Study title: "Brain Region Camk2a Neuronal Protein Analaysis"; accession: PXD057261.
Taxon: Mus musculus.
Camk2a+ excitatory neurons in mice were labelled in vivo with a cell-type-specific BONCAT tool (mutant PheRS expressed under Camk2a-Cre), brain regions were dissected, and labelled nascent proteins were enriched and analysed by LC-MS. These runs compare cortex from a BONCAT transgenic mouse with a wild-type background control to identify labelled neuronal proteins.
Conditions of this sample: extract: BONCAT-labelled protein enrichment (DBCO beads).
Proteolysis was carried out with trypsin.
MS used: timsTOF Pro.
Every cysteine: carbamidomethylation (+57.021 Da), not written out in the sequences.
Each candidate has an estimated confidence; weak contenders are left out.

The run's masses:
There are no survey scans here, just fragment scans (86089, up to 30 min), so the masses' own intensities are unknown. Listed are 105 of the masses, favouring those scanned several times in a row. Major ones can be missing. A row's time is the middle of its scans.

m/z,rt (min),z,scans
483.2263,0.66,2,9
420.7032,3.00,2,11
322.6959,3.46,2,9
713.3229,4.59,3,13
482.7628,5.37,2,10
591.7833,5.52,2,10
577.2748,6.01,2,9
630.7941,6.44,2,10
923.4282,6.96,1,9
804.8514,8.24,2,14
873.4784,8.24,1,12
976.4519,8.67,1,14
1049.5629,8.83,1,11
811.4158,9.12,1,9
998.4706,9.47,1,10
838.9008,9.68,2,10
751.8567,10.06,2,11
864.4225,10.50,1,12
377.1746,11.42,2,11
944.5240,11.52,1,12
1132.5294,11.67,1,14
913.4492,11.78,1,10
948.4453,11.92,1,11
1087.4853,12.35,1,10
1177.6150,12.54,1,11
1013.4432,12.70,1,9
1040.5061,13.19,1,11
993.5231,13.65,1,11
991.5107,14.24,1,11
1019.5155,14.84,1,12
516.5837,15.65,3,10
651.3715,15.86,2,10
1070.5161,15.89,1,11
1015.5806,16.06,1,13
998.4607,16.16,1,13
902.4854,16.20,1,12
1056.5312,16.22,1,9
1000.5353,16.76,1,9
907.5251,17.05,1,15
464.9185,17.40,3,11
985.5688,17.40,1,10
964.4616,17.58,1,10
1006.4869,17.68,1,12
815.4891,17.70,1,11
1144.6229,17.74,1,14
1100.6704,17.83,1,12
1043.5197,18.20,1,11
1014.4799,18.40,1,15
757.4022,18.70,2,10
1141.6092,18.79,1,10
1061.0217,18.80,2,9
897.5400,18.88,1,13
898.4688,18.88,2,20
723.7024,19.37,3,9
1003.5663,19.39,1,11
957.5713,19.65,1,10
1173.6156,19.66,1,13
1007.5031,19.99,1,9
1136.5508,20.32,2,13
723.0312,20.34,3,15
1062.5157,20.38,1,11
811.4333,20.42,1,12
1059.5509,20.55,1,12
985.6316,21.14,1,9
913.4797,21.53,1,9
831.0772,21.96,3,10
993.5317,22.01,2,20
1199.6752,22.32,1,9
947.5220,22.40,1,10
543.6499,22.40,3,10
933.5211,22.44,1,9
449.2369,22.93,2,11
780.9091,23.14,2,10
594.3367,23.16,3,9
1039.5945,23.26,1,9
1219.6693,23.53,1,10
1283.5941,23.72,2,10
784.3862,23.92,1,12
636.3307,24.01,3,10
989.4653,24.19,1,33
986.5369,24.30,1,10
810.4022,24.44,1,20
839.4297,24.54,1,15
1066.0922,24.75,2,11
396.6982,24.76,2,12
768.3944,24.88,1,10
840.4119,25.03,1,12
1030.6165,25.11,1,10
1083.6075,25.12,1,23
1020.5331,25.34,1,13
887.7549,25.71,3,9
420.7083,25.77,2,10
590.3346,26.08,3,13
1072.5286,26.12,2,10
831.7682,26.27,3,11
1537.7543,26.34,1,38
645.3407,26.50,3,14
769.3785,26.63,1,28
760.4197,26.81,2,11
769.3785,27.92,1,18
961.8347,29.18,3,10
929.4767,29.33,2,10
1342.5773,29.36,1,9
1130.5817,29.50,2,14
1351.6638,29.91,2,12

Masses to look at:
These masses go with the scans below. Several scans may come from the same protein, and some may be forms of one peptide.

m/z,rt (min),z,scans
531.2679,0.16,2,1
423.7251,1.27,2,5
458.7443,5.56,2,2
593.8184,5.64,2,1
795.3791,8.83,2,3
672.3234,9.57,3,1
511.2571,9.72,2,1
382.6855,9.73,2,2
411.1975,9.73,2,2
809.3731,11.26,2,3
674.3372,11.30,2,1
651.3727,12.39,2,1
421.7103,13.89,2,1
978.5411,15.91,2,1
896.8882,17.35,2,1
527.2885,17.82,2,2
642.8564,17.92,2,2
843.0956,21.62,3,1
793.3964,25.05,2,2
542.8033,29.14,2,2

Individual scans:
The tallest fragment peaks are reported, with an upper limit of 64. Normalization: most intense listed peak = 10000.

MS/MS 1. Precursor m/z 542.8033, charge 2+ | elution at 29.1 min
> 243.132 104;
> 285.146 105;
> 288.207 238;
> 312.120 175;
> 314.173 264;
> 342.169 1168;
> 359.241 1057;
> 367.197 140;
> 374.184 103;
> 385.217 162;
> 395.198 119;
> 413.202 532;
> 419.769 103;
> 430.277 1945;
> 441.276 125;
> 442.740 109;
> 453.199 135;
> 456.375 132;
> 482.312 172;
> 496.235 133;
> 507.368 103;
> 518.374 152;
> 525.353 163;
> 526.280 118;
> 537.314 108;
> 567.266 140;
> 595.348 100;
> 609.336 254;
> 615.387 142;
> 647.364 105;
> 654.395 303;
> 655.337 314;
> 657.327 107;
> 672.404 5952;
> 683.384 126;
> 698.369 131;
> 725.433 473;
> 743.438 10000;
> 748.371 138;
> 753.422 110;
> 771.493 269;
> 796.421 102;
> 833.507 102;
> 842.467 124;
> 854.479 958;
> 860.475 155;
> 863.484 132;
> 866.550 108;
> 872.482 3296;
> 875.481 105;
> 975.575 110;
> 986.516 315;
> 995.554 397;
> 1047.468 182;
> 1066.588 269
Best candidate: (+27.99)-ALEAELAALR
Probability correct: 85%
Source protein: Alpha-internexin (Ina, P46660)
Fragment matches:
| m/z | ion |
|---|---|
| 243.132 | internal LE |
| 288.207 | y2 |
| 314.173 | a3 |
| 342.169 | b3 |
| 359.241 | y3 |
| 395.198 | b4-18 |
| 413.202 | b4 |
| 430.277 | y4 |
| 654.395 | y6-18 |
| 655.337 | b6 |
| 672.404 | y6 |
| 725.433 | y7-18 |
| 743.438 | y7 |
| 854.479 | y8-18 |
| 872.482 | y8 |

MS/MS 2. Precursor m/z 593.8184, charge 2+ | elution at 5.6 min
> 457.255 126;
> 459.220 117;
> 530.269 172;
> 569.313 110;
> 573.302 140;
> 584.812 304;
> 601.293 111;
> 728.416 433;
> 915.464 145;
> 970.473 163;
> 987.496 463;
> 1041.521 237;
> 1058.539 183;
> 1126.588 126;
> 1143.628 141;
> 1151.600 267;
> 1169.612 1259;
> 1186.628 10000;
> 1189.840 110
Best candidate: KAGSDAAASRPR
Probability correct: 90%
Source protein: Large ribosomal subunit protein eL6 (Rpl6, P47911)
Fragment matches:
| m/z | ion |
|---|---|
| 459.220 | b5 |
| 569.313 | y5-17 |
| 573.302 | a7 |
| 584.812 | precursor-18(2+) |
| 601.293 | b7 |
| 728.416 | y7 |
| 915.464 | b10 |
| 970.473 | y10-17 |
| 987.496 | y10 |
| 1058.539 | y11 |
| 1186.628 | precursor |

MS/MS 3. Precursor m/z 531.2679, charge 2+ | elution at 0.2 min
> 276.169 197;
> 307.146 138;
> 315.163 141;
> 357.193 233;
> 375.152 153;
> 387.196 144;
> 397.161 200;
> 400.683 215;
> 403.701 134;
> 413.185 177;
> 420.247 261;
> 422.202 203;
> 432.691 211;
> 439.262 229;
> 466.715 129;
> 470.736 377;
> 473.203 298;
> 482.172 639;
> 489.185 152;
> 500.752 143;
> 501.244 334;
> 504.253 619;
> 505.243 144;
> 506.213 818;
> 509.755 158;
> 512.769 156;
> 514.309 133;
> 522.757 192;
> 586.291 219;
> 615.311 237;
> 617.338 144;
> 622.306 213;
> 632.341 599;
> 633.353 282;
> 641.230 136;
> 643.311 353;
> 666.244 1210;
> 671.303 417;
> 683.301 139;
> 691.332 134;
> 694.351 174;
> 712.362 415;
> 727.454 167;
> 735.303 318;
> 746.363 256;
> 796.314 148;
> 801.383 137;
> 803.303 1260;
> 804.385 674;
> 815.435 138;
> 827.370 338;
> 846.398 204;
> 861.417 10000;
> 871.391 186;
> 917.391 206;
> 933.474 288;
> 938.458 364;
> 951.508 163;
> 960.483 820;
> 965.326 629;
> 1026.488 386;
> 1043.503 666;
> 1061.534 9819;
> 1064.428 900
Best candidate: TVGGDKNGGTR
Probability correct: 99%
Source protein: Large ribosomal subunit protein eL6 (Rpl6, P47911)
Fragment matches:
| m/z | ion |
|---|---|
| 276.169 | y2 |
| 315.163 | b4 |
| 422.202 | y9-18(2+) |
| 504.253 | y5 |
| 522.757 | precursor-17(2+) |
| 615.311 | y6-17 |
| 632.341 | y6 |
| 804.385 | y8 |
| 861.417 | y9 |
| 960.483 | y10 |
| 1061.534 | precursor |

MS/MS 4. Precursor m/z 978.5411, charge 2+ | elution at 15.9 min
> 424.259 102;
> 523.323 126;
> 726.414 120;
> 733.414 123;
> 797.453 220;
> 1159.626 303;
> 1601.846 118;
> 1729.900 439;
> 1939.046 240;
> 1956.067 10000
Best candidate: LLQSVGQAPESISEKELK
Probability correct: 90%
Source protein: NEDD8-activating enzyme E1 regulatory subunit (Nae1, Q8VBW6)
Fragment matches:
| m/z | ion |
|---|---|
| 424.259 | b4-18 |
| 523.323 | b5-18 |
| 726.414 | b7 |
| 733.414 | y6 |
| 797.453 | b8 |
| 1159.626 | y10 |
| 1601.846 | y15 |
| 1729.900 | y16 |
| 1956.067 | precursor |

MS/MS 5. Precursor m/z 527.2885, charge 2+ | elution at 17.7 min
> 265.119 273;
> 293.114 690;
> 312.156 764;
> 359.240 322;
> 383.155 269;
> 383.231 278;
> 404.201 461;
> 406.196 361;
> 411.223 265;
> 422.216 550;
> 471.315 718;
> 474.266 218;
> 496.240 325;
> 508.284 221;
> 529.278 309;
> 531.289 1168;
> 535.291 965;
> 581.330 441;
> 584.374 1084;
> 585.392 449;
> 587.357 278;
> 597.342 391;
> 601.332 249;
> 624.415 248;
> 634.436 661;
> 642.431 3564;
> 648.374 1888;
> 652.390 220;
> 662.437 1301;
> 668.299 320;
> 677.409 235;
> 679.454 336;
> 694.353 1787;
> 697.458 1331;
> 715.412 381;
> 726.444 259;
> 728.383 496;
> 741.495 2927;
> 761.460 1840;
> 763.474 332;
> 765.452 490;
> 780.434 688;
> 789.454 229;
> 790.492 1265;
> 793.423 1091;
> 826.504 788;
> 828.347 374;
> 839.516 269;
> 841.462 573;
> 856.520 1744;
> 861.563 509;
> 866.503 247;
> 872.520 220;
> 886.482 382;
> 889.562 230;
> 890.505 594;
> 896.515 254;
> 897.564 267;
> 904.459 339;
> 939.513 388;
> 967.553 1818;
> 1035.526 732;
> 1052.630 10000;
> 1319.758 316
Best candidate: YELLLQM(+15.99)K
Probability correct: 90%
Source protein: Vacuolar protein sorting-associated protein 37A (Vps37a, Q8CHS8)
Fragment matches:
| m/z | ion |
|---|---|
| 265.119 | a2 |
| 293.114 | b2 |
| 406.196 | b3 |
| 535.291 | y4 |
| 584.374 | y5-64 |
| 648.374 | y5 |
| 697.458 | y6-64 |
| 761.460 | y6 |
| 826.504 | y7-64 |
| 890.505 | y7 |

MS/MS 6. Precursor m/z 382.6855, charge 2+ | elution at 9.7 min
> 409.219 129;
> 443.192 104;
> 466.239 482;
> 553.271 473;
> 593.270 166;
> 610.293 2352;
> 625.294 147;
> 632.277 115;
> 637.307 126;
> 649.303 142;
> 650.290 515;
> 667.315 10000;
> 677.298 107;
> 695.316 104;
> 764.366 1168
Best candidate: PGGSGSFR
Probability correct: 99%
Source protein: Alpha-internexin (Ina, P46660)
Fragment matches:
| m/z | ion |
|---|---|
| 409.219 | y3 |
| 443.192 | b6 |
| 466.239 | y4 |
| 553.271 | y5 |
| 593.270 | y6-17 |
| 610.293 | y6 |
| 649.303 | y7-18 |
| 650.290 | y7-17 |
| 667.315 | y7 |
| 764.366 | precursor |

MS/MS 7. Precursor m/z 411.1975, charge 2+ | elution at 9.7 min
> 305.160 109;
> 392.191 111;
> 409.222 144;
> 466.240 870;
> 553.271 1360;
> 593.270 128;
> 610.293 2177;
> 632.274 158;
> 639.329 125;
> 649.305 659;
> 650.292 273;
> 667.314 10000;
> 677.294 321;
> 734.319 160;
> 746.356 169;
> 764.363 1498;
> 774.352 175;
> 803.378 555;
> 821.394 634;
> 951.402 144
Relative to scan 6, the neutral mass is about 57.02 Da heavier. Recurring here: that scan's y3, y4, y5, y6 and y7.
Best candidate: GPGGSGSFR
Probability correct: 99%
Source protein: Alpha-internexin (Ina, P46660)
Fragment matches:
| m/z | ion |
|---|---|
| 305.160 | y2-17 |
| 392.191 | y3-17 |
| 409.222 | y3 |
| 466.240 | y4 |
| 553.271 | y5 |
| 593.270 | y6-17 |
| 610.293 | y6 |
| 649.305 | y7-18 |
| 650.292 | y7-17 |
| 667.314 | y7 |
| 746.356 | y8-18 |
| 764.363 | y8 |

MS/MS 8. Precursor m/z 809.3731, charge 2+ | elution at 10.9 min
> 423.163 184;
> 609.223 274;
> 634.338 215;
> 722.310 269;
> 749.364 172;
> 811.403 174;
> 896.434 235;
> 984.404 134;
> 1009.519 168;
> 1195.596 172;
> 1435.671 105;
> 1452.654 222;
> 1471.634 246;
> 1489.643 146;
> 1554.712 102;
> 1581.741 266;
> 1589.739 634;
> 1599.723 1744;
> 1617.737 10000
Best candidate: (+27.99)-HQEGEIFDTEKEK
Probability correct: 40%
Source protein: Large ribosomal subunit protein eL6 (Rpl6, P47911), if the peptide is right
Fragment matches:
| m/z | ion |
|---|---|
| 423.163 | b3 |
| 609.223 | b5 |
| 634.338 | y5 |
| 722.310 | b6 |
| 749.364 | y6 |
| 896.434 | y7 |
| 984.404 | b8 |
| 1009.519 | y8 |
| 1195.596 | y10 |
| 1435.671 | y12-17 |
| 1471.634 | b12 |
| 1617.737 | precursor |

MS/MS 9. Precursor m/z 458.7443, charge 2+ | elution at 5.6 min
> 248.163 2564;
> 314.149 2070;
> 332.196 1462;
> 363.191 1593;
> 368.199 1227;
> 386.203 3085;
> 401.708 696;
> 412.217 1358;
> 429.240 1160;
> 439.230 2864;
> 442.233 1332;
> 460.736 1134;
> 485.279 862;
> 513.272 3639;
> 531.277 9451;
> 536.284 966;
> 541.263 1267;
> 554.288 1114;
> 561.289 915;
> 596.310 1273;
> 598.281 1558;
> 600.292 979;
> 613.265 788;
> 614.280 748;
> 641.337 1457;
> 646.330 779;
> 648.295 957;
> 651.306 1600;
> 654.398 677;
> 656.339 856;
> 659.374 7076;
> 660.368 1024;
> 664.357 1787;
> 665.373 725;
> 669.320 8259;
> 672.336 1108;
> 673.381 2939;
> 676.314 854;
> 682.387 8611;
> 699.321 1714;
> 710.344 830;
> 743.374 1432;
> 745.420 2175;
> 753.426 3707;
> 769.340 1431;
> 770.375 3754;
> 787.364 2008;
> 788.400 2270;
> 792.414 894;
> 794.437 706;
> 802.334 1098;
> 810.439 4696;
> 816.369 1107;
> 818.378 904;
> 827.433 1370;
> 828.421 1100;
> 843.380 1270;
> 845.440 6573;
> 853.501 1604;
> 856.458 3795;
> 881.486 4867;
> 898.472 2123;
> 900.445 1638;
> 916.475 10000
Best candidate: AGEKAPDTK
Probability correct: 99%
Source protein: Large ribosomal subunit protein eL6 (Rpl6, P47911)
Fragment matches:
| m/z | ion |
|---|---|
| 248.163 | y2 |
| 363.191 | y3 |
| 368.199 | b4-18 |
| 386.203 | b4 |
| 412.217 | internal KAPD |
| 439.230 | b5-18 |
| 442.233 | y4-18 |
| 513.272 | y5-18 |
| 531.277 | y5 |
| 536.284 | b6-18 |
| 554.288 | b6 |
| 651.306 | b7-18 |
| 659.374 | y6 |
| 669.320 | b7 |
| 770.375 | b8 |
| 788.400 | y7 |
| 827.433 | y8-18 |
| 828.421 | y8-17 |
| 845.440 | y8 |
| 916.475 | precursor |

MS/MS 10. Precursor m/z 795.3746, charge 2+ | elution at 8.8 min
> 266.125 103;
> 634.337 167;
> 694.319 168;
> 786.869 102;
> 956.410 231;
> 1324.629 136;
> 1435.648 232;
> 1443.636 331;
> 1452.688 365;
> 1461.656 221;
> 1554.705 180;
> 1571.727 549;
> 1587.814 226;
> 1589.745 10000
Best candidate: HQEGEIFDTEKEK
Probability correct: 90%
Source protein: Large ribosomal subunit protein eL6 (Rpl6, P47911)
Fragment matches:
| m/z | ion |
|---|---|
| 266.125 | b2 |
| 634.337 | y5 |
| 694.319 | b6 |
| 786.869 | precursor-17(2+) |
| 956.410 | b8 |
| 1324.629 | y11 |
| 1435.648 | y12-17 |
| 1443.636 | b12 |
| 1452.688 | y12 |
| 1589.745 | precursor |

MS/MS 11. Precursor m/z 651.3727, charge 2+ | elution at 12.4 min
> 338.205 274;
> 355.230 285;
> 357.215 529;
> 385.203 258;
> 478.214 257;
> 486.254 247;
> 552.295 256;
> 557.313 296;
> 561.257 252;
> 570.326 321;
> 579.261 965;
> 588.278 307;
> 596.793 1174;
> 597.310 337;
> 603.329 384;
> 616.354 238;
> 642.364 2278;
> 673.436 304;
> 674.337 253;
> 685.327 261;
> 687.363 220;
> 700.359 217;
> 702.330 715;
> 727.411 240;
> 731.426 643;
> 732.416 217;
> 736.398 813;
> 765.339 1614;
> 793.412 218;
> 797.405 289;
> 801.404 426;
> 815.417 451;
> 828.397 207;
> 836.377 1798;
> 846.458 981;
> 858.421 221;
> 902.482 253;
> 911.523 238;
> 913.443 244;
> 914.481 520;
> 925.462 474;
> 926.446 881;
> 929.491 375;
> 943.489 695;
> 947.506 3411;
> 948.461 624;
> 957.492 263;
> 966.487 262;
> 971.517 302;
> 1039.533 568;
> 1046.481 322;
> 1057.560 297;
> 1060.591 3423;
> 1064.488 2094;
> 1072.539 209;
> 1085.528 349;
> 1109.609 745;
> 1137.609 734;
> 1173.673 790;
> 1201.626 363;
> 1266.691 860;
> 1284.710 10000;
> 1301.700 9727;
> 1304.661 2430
Best candidate: QIITDKEDLVK
Probability correct: 99%
Source protein: Vacuolar protein sorting-associated protein 37A (Vps37a, Q8CHS8)
Fragment matches:
| m/z | ion |
|---|---|
| 338.205 | b3-17 |
| 355.230 | b3 |
| 357.215 | y6-18(2+) |
| 486.254 | internal KEDL |
| 603.329 | y5 |
| 642.364 | precursor-18(2+) |
| 731.426 | y6 |
| 846.458 | y7 |
| 925.462 | b8-18 |
| 926.446 | b8-17 |
| 929.491 | y8-18 |
| 943.489 | b8 |
| 947.506 | y8 |
| 1039.533 | b9-17 |
| 1060.591 | y9 |
| 1137.609 | b10-18 |
| 1173.673 | y10 |

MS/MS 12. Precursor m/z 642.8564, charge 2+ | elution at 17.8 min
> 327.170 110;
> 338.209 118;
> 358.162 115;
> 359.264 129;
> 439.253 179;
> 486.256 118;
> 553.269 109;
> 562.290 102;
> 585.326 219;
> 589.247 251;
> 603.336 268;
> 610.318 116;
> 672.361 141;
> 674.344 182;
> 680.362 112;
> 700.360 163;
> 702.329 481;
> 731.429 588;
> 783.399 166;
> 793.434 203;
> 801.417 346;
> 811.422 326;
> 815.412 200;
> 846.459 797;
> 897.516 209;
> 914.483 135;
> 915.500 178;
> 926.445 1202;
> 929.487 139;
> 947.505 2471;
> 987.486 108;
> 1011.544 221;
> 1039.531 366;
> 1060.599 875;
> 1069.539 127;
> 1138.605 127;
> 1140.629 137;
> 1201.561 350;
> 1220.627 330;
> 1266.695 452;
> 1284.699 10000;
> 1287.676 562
Relative to scan 11, the neutral mass is about 17.03 Da lighter. Recurring here: that scan's y5, y6, y7, y8 and y9. Shifted by that mass: scan 11's b8 to 926.445.
Best candidate: (-17.03)-QIITDKEDLVK
Probability correct: 99%
Source protein: Vacuolar protein sorting-associated protein 37A (Vps37a, Q8CHS8)
Fragment matches:
| m/z | ion |
|---|---|
| 338.209 | b3 |
| 358.162 | internal EDL |
| 359.264 | y3 |
| 439.253 | b4 |
| 486.256 | internal KEDL |
| 585.326 | y5-18 |
| 603.336 | y5 |
| 731.429 | y6 |
| 811.422 | b7 |
| 846.459 | y7 |
| 926.445 | b8 |
| 929.487 | y8-18 |
| 947.505 | y8 |
| 1011.544 | a9 |
| 1039.531 | b9 |
| 1060.599 | y9 |
| 1138.605 | b10 |
| 1284.699 | precursor |

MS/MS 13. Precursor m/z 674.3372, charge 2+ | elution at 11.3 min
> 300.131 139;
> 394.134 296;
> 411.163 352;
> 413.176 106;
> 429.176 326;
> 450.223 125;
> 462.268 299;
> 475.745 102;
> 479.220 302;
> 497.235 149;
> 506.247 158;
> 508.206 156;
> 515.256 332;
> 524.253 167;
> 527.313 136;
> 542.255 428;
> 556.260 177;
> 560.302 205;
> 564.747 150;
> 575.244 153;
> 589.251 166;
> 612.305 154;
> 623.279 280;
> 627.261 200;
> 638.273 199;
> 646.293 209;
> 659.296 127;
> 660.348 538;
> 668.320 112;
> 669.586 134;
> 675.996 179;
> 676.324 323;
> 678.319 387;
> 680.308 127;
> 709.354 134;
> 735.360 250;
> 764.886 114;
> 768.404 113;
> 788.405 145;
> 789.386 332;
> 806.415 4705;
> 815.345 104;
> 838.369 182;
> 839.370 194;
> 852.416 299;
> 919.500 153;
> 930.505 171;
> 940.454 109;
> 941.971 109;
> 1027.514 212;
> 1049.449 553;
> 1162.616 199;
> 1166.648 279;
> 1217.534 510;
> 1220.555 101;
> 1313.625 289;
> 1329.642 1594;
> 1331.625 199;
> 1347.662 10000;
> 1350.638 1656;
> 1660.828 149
Best candidate: EGNQIPGFSDRK
Probability correct: 90%
Source protein: Rab-like protein 3 (Rabl3, Q9D4V7)
Fragment matches:
| m/z | ion |
|---|---|
| 300.131 | internal GNQ |
| 411.163 | b4-18 |
| 429.176 | b4 |
| 524.253 | b5-18 |
| 542.255 | b5 |
| 678.319 | b7-18 |
| 709.354 | y6 |
| 788.405 | y7-18 |
| 789.386 | y7-17 |
| 806.415 | y7 |
| 919.500 | y8 |
| 1347.662 | precursor |

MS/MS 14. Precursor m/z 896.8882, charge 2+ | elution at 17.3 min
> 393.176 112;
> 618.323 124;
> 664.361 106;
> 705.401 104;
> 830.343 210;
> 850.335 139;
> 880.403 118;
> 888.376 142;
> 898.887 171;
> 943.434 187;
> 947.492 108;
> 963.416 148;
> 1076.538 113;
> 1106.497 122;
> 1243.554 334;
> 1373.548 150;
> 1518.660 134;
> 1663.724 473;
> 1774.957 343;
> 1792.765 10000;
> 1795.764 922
Best candidate: (+42.01)-SFGSEHYLCSASSYR
Probability correct: 90%
Source protein: Alpha-internexin (Ina, P46660)
Fragment matches:
| m/z | ion |
|---|---|
| 830.343 | y7 |
| 850.335 | b7 |
| 888.376 | precursor-17(2+) |
| 943.434 | y8 |
| 963.416 | b8 |
| 1106.497 | y9 |
| 1243.554 | y10 |
| 1663.724 | y14 |
| 1792.765 | precursor |

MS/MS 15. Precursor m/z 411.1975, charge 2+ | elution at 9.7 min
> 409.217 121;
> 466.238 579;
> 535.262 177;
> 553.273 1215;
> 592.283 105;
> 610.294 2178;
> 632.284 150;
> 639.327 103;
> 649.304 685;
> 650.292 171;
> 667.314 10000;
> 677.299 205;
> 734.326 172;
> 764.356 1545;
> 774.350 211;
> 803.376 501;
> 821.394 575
The same precursor as scan 7 and at about the same time. The peaks in common include that scan's y3, y4, y5, y6, y7 and y8.
Best candidate: GPGGSGSFR
Probability correct: 99%
Source protein: Alpha-internexin (Ina, P46660)
Fragment matches:
| m/z | ion |
|---|---|
| 409.217 | y3 |
| 466.238 | y4 |
| 535.262 | y5-18 |
| 553.273 | y5 |
| 592.283 | y6-18 |
| 610.294 | y6 |
| 649.304 | y7-18 |
| 650.292 | y7-17 |
| 667.314 | y7 |
| 764.356 | y8 |

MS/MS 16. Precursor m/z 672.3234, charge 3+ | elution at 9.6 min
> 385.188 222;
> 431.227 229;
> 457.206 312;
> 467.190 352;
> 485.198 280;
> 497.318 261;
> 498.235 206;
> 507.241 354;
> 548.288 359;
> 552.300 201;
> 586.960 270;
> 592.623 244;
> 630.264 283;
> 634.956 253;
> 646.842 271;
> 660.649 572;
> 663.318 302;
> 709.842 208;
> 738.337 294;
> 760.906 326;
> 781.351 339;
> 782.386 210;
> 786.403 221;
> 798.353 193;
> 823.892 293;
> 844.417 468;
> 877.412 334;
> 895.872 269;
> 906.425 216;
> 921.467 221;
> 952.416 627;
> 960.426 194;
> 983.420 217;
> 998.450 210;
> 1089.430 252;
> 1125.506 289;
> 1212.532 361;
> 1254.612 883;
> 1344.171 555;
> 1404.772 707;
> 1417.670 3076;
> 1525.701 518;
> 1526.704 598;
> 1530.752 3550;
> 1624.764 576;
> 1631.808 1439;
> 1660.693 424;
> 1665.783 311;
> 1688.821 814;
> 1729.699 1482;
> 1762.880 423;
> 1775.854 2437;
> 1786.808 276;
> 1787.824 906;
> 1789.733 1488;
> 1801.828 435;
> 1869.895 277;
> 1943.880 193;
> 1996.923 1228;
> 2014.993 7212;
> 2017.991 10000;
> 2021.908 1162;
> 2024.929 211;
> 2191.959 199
Best candidate: (-18.01)-EQSGTIYLQHADEEREK
Probability correct: 65%
Source protein: Nuclear pore glycoprotein p62 (Nup62, Q63850), if the peptide is right
Fragment matches:
| m/z | ion |
|---|---|
| 457.206 | a5 |
| 467.190 | b5-18 |
| 485.198 | b5 |
| 498.235 | y8-18(2+) |
| 507.241 | y8(2+) |
| 592.623 | y15(3+) |
| 1254.612 | y10 |
| 1417.670 | y11 |
| 1530.752 | y12 |
| 1631.808 | y13 |
| 1688.821 | y14 |
| 1775.854 | y15 |

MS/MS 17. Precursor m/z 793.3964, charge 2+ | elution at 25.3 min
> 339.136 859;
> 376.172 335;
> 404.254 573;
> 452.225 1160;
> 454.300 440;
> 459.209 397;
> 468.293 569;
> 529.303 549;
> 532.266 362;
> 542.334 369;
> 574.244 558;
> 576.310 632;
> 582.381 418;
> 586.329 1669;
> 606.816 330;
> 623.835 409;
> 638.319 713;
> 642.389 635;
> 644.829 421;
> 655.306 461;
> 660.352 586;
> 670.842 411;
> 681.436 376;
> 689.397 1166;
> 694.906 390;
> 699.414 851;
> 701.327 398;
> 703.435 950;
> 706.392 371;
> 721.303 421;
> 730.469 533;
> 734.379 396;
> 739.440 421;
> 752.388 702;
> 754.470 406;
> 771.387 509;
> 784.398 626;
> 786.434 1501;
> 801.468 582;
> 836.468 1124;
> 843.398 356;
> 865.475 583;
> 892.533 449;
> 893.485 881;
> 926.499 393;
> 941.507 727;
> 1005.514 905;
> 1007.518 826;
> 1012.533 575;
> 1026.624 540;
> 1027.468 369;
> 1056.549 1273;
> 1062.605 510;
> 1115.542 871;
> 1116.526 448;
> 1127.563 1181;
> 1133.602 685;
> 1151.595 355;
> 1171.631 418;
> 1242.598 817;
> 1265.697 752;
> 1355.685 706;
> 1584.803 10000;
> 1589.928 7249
Best candidate: TEIDDFLNSFKEK
Probability correct: 90%
Source protein: Vacuolar protein sorting-associated protein 37A (Vps37a, Q8CHS8)
Fragment matches:
| m/z | ion |
|---|---|
| 404.254 | y3 |
| 459.209 | b4 |
| 574.244 | b5 |
| 721.303 | b6 |
| 734.379 | y6-18 |
| 752.388 | y6 |
| 784.398 | precursor-18(2+) |
| 865.475 | y7 |
| 1012.533 | y8 |
| 1127.563 | y9 |
| 1242.598 | y10 |
| 1355.685 | y11 |

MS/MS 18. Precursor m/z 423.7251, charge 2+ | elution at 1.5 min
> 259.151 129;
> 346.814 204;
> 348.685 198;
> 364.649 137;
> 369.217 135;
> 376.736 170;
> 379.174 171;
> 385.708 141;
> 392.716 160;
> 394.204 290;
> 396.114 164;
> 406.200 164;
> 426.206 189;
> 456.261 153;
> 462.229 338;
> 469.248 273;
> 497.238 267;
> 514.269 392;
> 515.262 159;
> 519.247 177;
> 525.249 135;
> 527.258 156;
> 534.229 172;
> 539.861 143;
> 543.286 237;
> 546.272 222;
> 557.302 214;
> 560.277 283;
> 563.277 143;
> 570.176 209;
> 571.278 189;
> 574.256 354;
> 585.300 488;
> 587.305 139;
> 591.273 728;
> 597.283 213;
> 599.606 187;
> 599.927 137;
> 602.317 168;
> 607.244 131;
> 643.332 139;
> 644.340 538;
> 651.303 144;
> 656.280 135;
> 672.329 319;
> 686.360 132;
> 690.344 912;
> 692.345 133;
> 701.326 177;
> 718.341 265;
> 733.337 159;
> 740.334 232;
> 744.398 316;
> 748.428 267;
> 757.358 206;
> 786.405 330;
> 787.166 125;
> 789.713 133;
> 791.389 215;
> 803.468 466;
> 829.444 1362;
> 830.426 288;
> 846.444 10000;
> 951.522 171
Best candidate: RVEEASR
Probability correct: 90%
Source protein: Nuclear pore glycoprotein p62 (Nup62, Q63850)
Fragment matches:
| m/z | ion |
|---|---|
| 462.229 | y4 |
| 497.238 | b4-17 |
| 514.269 | b4 |
| 557.302 | a5 |
| 574.256 | y5-17 |
| 585.300 | b5 |
| 591.273 | y5 |
| 644.340 | a6 |
| 672.329 | b6 |
| 690.344 | y6 |
| 846.444 | precursor |

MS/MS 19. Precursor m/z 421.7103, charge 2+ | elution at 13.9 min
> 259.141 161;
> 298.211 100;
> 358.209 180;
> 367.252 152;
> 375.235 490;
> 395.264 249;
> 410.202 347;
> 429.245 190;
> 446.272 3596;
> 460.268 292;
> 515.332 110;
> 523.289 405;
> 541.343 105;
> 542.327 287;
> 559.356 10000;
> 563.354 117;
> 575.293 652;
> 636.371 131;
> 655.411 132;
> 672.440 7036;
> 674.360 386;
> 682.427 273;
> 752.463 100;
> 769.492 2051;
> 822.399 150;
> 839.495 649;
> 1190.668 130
Best candidate: unknown
Several fragments fit a peptide of similar m/z: APIIAVTR, charge 2, m/z 420.76; its peaks: y3 375.235, b4 395.264, y4 446.272, y5 559.356, y6 672.440, y7 769.492

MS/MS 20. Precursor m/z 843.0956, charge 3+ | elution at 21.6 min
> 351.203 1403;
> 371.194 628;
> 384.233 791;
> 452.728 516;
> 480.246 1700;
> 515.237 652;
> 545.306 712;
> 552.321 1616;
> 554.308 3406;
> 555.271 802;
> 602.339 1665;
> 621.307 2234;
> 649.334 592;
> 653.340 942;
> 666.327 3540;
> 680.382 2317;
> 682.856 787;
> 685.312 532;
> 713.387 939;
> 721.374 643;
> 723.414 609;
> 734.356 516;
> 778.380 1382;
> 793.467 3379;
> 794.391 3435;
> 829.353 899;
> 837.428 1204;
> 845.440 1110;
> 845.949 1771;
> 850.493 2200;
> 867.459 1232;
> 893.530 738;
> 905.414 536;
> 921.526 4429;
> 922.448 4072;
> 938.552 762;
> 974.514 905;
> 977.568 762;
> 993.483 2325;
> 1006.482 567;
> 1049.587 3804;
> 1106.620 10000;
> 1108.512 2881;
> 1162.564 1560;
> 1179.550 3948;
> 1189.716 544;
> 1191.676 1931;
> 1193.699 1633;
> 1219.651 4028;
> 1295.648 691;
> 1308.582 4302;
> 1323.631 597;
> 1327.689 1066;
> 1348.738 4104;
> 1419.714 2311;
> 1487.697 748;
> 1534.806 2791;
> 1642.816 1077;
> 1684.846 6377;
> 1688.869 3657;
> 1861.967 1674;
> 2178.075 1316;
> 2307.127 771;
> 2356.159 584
Best candidate: AVGRPAQLGAQGLEADAQQWEFGK
Probability correct: 99%
Source protein: 182 kDa tankyrase-1-binding protein (Tnks1bp1, P58871)
Fragment matches:
| m/z | ion |
|---|---|
| 351.203 | y3 |
| 371.194 | internal GLEA |
| 384.233 | b4 |
| 452.728 | y7-18(2+) |
| 480.246 | y4 |
| 552.321 | b6 |
| 666.327 | y5 |
| 680.382 | b7 |
| 793.467 | b8 |
| 794.391 | y6 |
| 837.428 | precursor-17(3+) |
| 850.493 | b9 |
| 867.459 | b18(2+) |
| 893.530 | a10 |
| 905.414 | y7-17 |
| 921.526 | b10 |
| 922.448 | y7 |
| 993.483 | y8 |
| 1049.587 | b11 |
| 1106.620 | b12 |
| 1108.512 | y9 |
| 1162.564 | b22(2+) |
| 1179.550 | y10 |
| 1308.582 | y11 |
| 1348.738 | b14 |
| 1534.806 | b16 |
| 1861.967 | b19 |
| 2307.127 | b22-17 |

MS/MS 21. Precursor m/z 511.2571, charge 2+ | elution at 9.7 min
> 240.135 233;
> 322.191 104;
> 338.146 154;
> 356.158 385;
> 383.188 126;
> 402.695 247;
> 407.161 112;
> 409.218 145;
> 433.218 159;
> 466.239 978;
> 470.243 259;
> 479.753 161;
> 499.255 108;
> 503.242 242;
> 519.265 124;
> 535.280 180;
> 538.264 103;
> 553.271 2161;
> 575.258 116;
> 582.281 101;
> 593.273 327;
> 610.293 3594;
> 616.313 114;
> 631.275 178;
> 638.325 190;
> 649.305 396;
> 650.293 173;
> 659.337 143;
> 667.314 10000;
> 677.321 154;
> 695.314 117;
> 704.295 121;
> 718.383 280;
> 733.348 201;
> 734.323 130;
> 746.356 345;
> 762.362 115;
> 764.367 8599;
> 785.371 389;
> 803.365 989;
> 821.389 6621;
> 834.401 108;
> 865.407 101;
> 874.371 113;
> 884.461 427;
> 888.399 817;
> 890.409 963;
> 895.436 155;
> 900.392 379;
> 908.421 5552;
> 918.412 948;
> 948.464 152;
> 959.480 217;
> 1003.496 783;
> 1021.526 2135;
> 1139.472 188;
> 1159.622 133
Compared with scan 7, this peptide measures about 200.12 Da heavier. Shared peaks include scan 7's y3, y4, y5, y6, y7 and y8.
Best candidate: LSGPGGSGSFR
Probability correct: 99%
Source protein: Alpha-internexin (Ina, P46660)
Fragment matches:
| m/z | ion |
|---|---|
| 240.135 | b3-18 |
| 356.158 | internal PGGSG |
| 409.218 | y3 |
| 466.239 | y4 |
| 538.264 | b7-18 |
| 553.271 | y5 |
| 610.293 | y6 |
| 649.305 | y7-18 |
| 650.293 | y7-17 |
| 667.314 | y7 |
| 746.356 | y8-18 |
| 764.367 | y8 |
| 821.389 | y9 |
| 890.409 | y10-18 |
| 908.421 | y10 |

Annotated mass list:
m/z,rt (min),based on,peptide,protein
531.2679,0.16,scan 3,TVGGDKNGGTR,Rpl6
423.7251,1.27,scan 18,RVEEASR,Nup62
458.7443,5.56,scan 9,AGEKAPDTK,Rpl6
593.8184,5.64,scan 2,KAGSDAAASRPR,Rpl6
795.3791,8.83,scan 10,HQEGEIFDTEKEK,Rpl6
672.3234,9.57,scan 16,(-18.01)-EQSGTIYLQHADEEREK (uncertain),"Nup62, if the peptide is right"
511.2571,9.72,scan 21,LSGPGGSGSFR,Ina
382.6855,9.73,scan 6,PGGSGSFR,Ina
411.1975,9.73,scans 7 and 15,GPGGSGSFR,Ina
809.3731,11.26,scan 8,(+27.99)-HQEGEIFDTEKEK (only a guess),"Rpl6, if the peptide is right"
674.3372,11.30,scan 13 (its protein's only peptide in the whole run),EGNQIPGFSDRK,Rabl3 (rests on one peptide)
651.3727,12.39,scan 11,QIITDKEDLVK,Vps37a
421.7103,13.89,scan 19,not assigned,-
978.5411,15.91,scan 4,LLQSVGQAPESISEKELK,Nae1
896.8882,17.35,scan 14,(+42.01)-SFGSEHYLCSASSYR,Ina
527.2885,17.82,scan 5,YELLLQM(+15.99)K,Vps37a
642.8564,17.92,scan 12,(-17.03)-QIITDKEDLVK,Vps37a
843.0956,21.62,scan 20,AVGRPAQLGAQGLEADAQQWEFGK,Tnks1bp1
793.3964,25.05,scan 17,TEIDDFLNSFKEK,Vps37a
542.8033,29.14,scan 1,(+27.99)-ALEAELAALR,Ina

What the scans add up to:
- Scans 1, 6, 7, 14, 15 and 21: 5 peptides of Alpha-internexin (Ina, P46660). These scans cover residues 2-16, 29-39 and 121-130 of its 501 residues.
- Scans 2, 3, 9 and 10: 4 peptides of Large ribosomal subunit protein eL6 (Rpl6, P47911). These scans cover residues 2-10, 18-29, 103-113 and 235-247 of its 296 residues. Scan 8 may belong here too.
- Scans 5, 11, 12 and 17: 3 peptides of Vacuolar protein sorting-associated protein 37A (Vps37a, Q8CHS8). These scans cover residues 264-274, 301-308 and 357-369 of its 397 residues.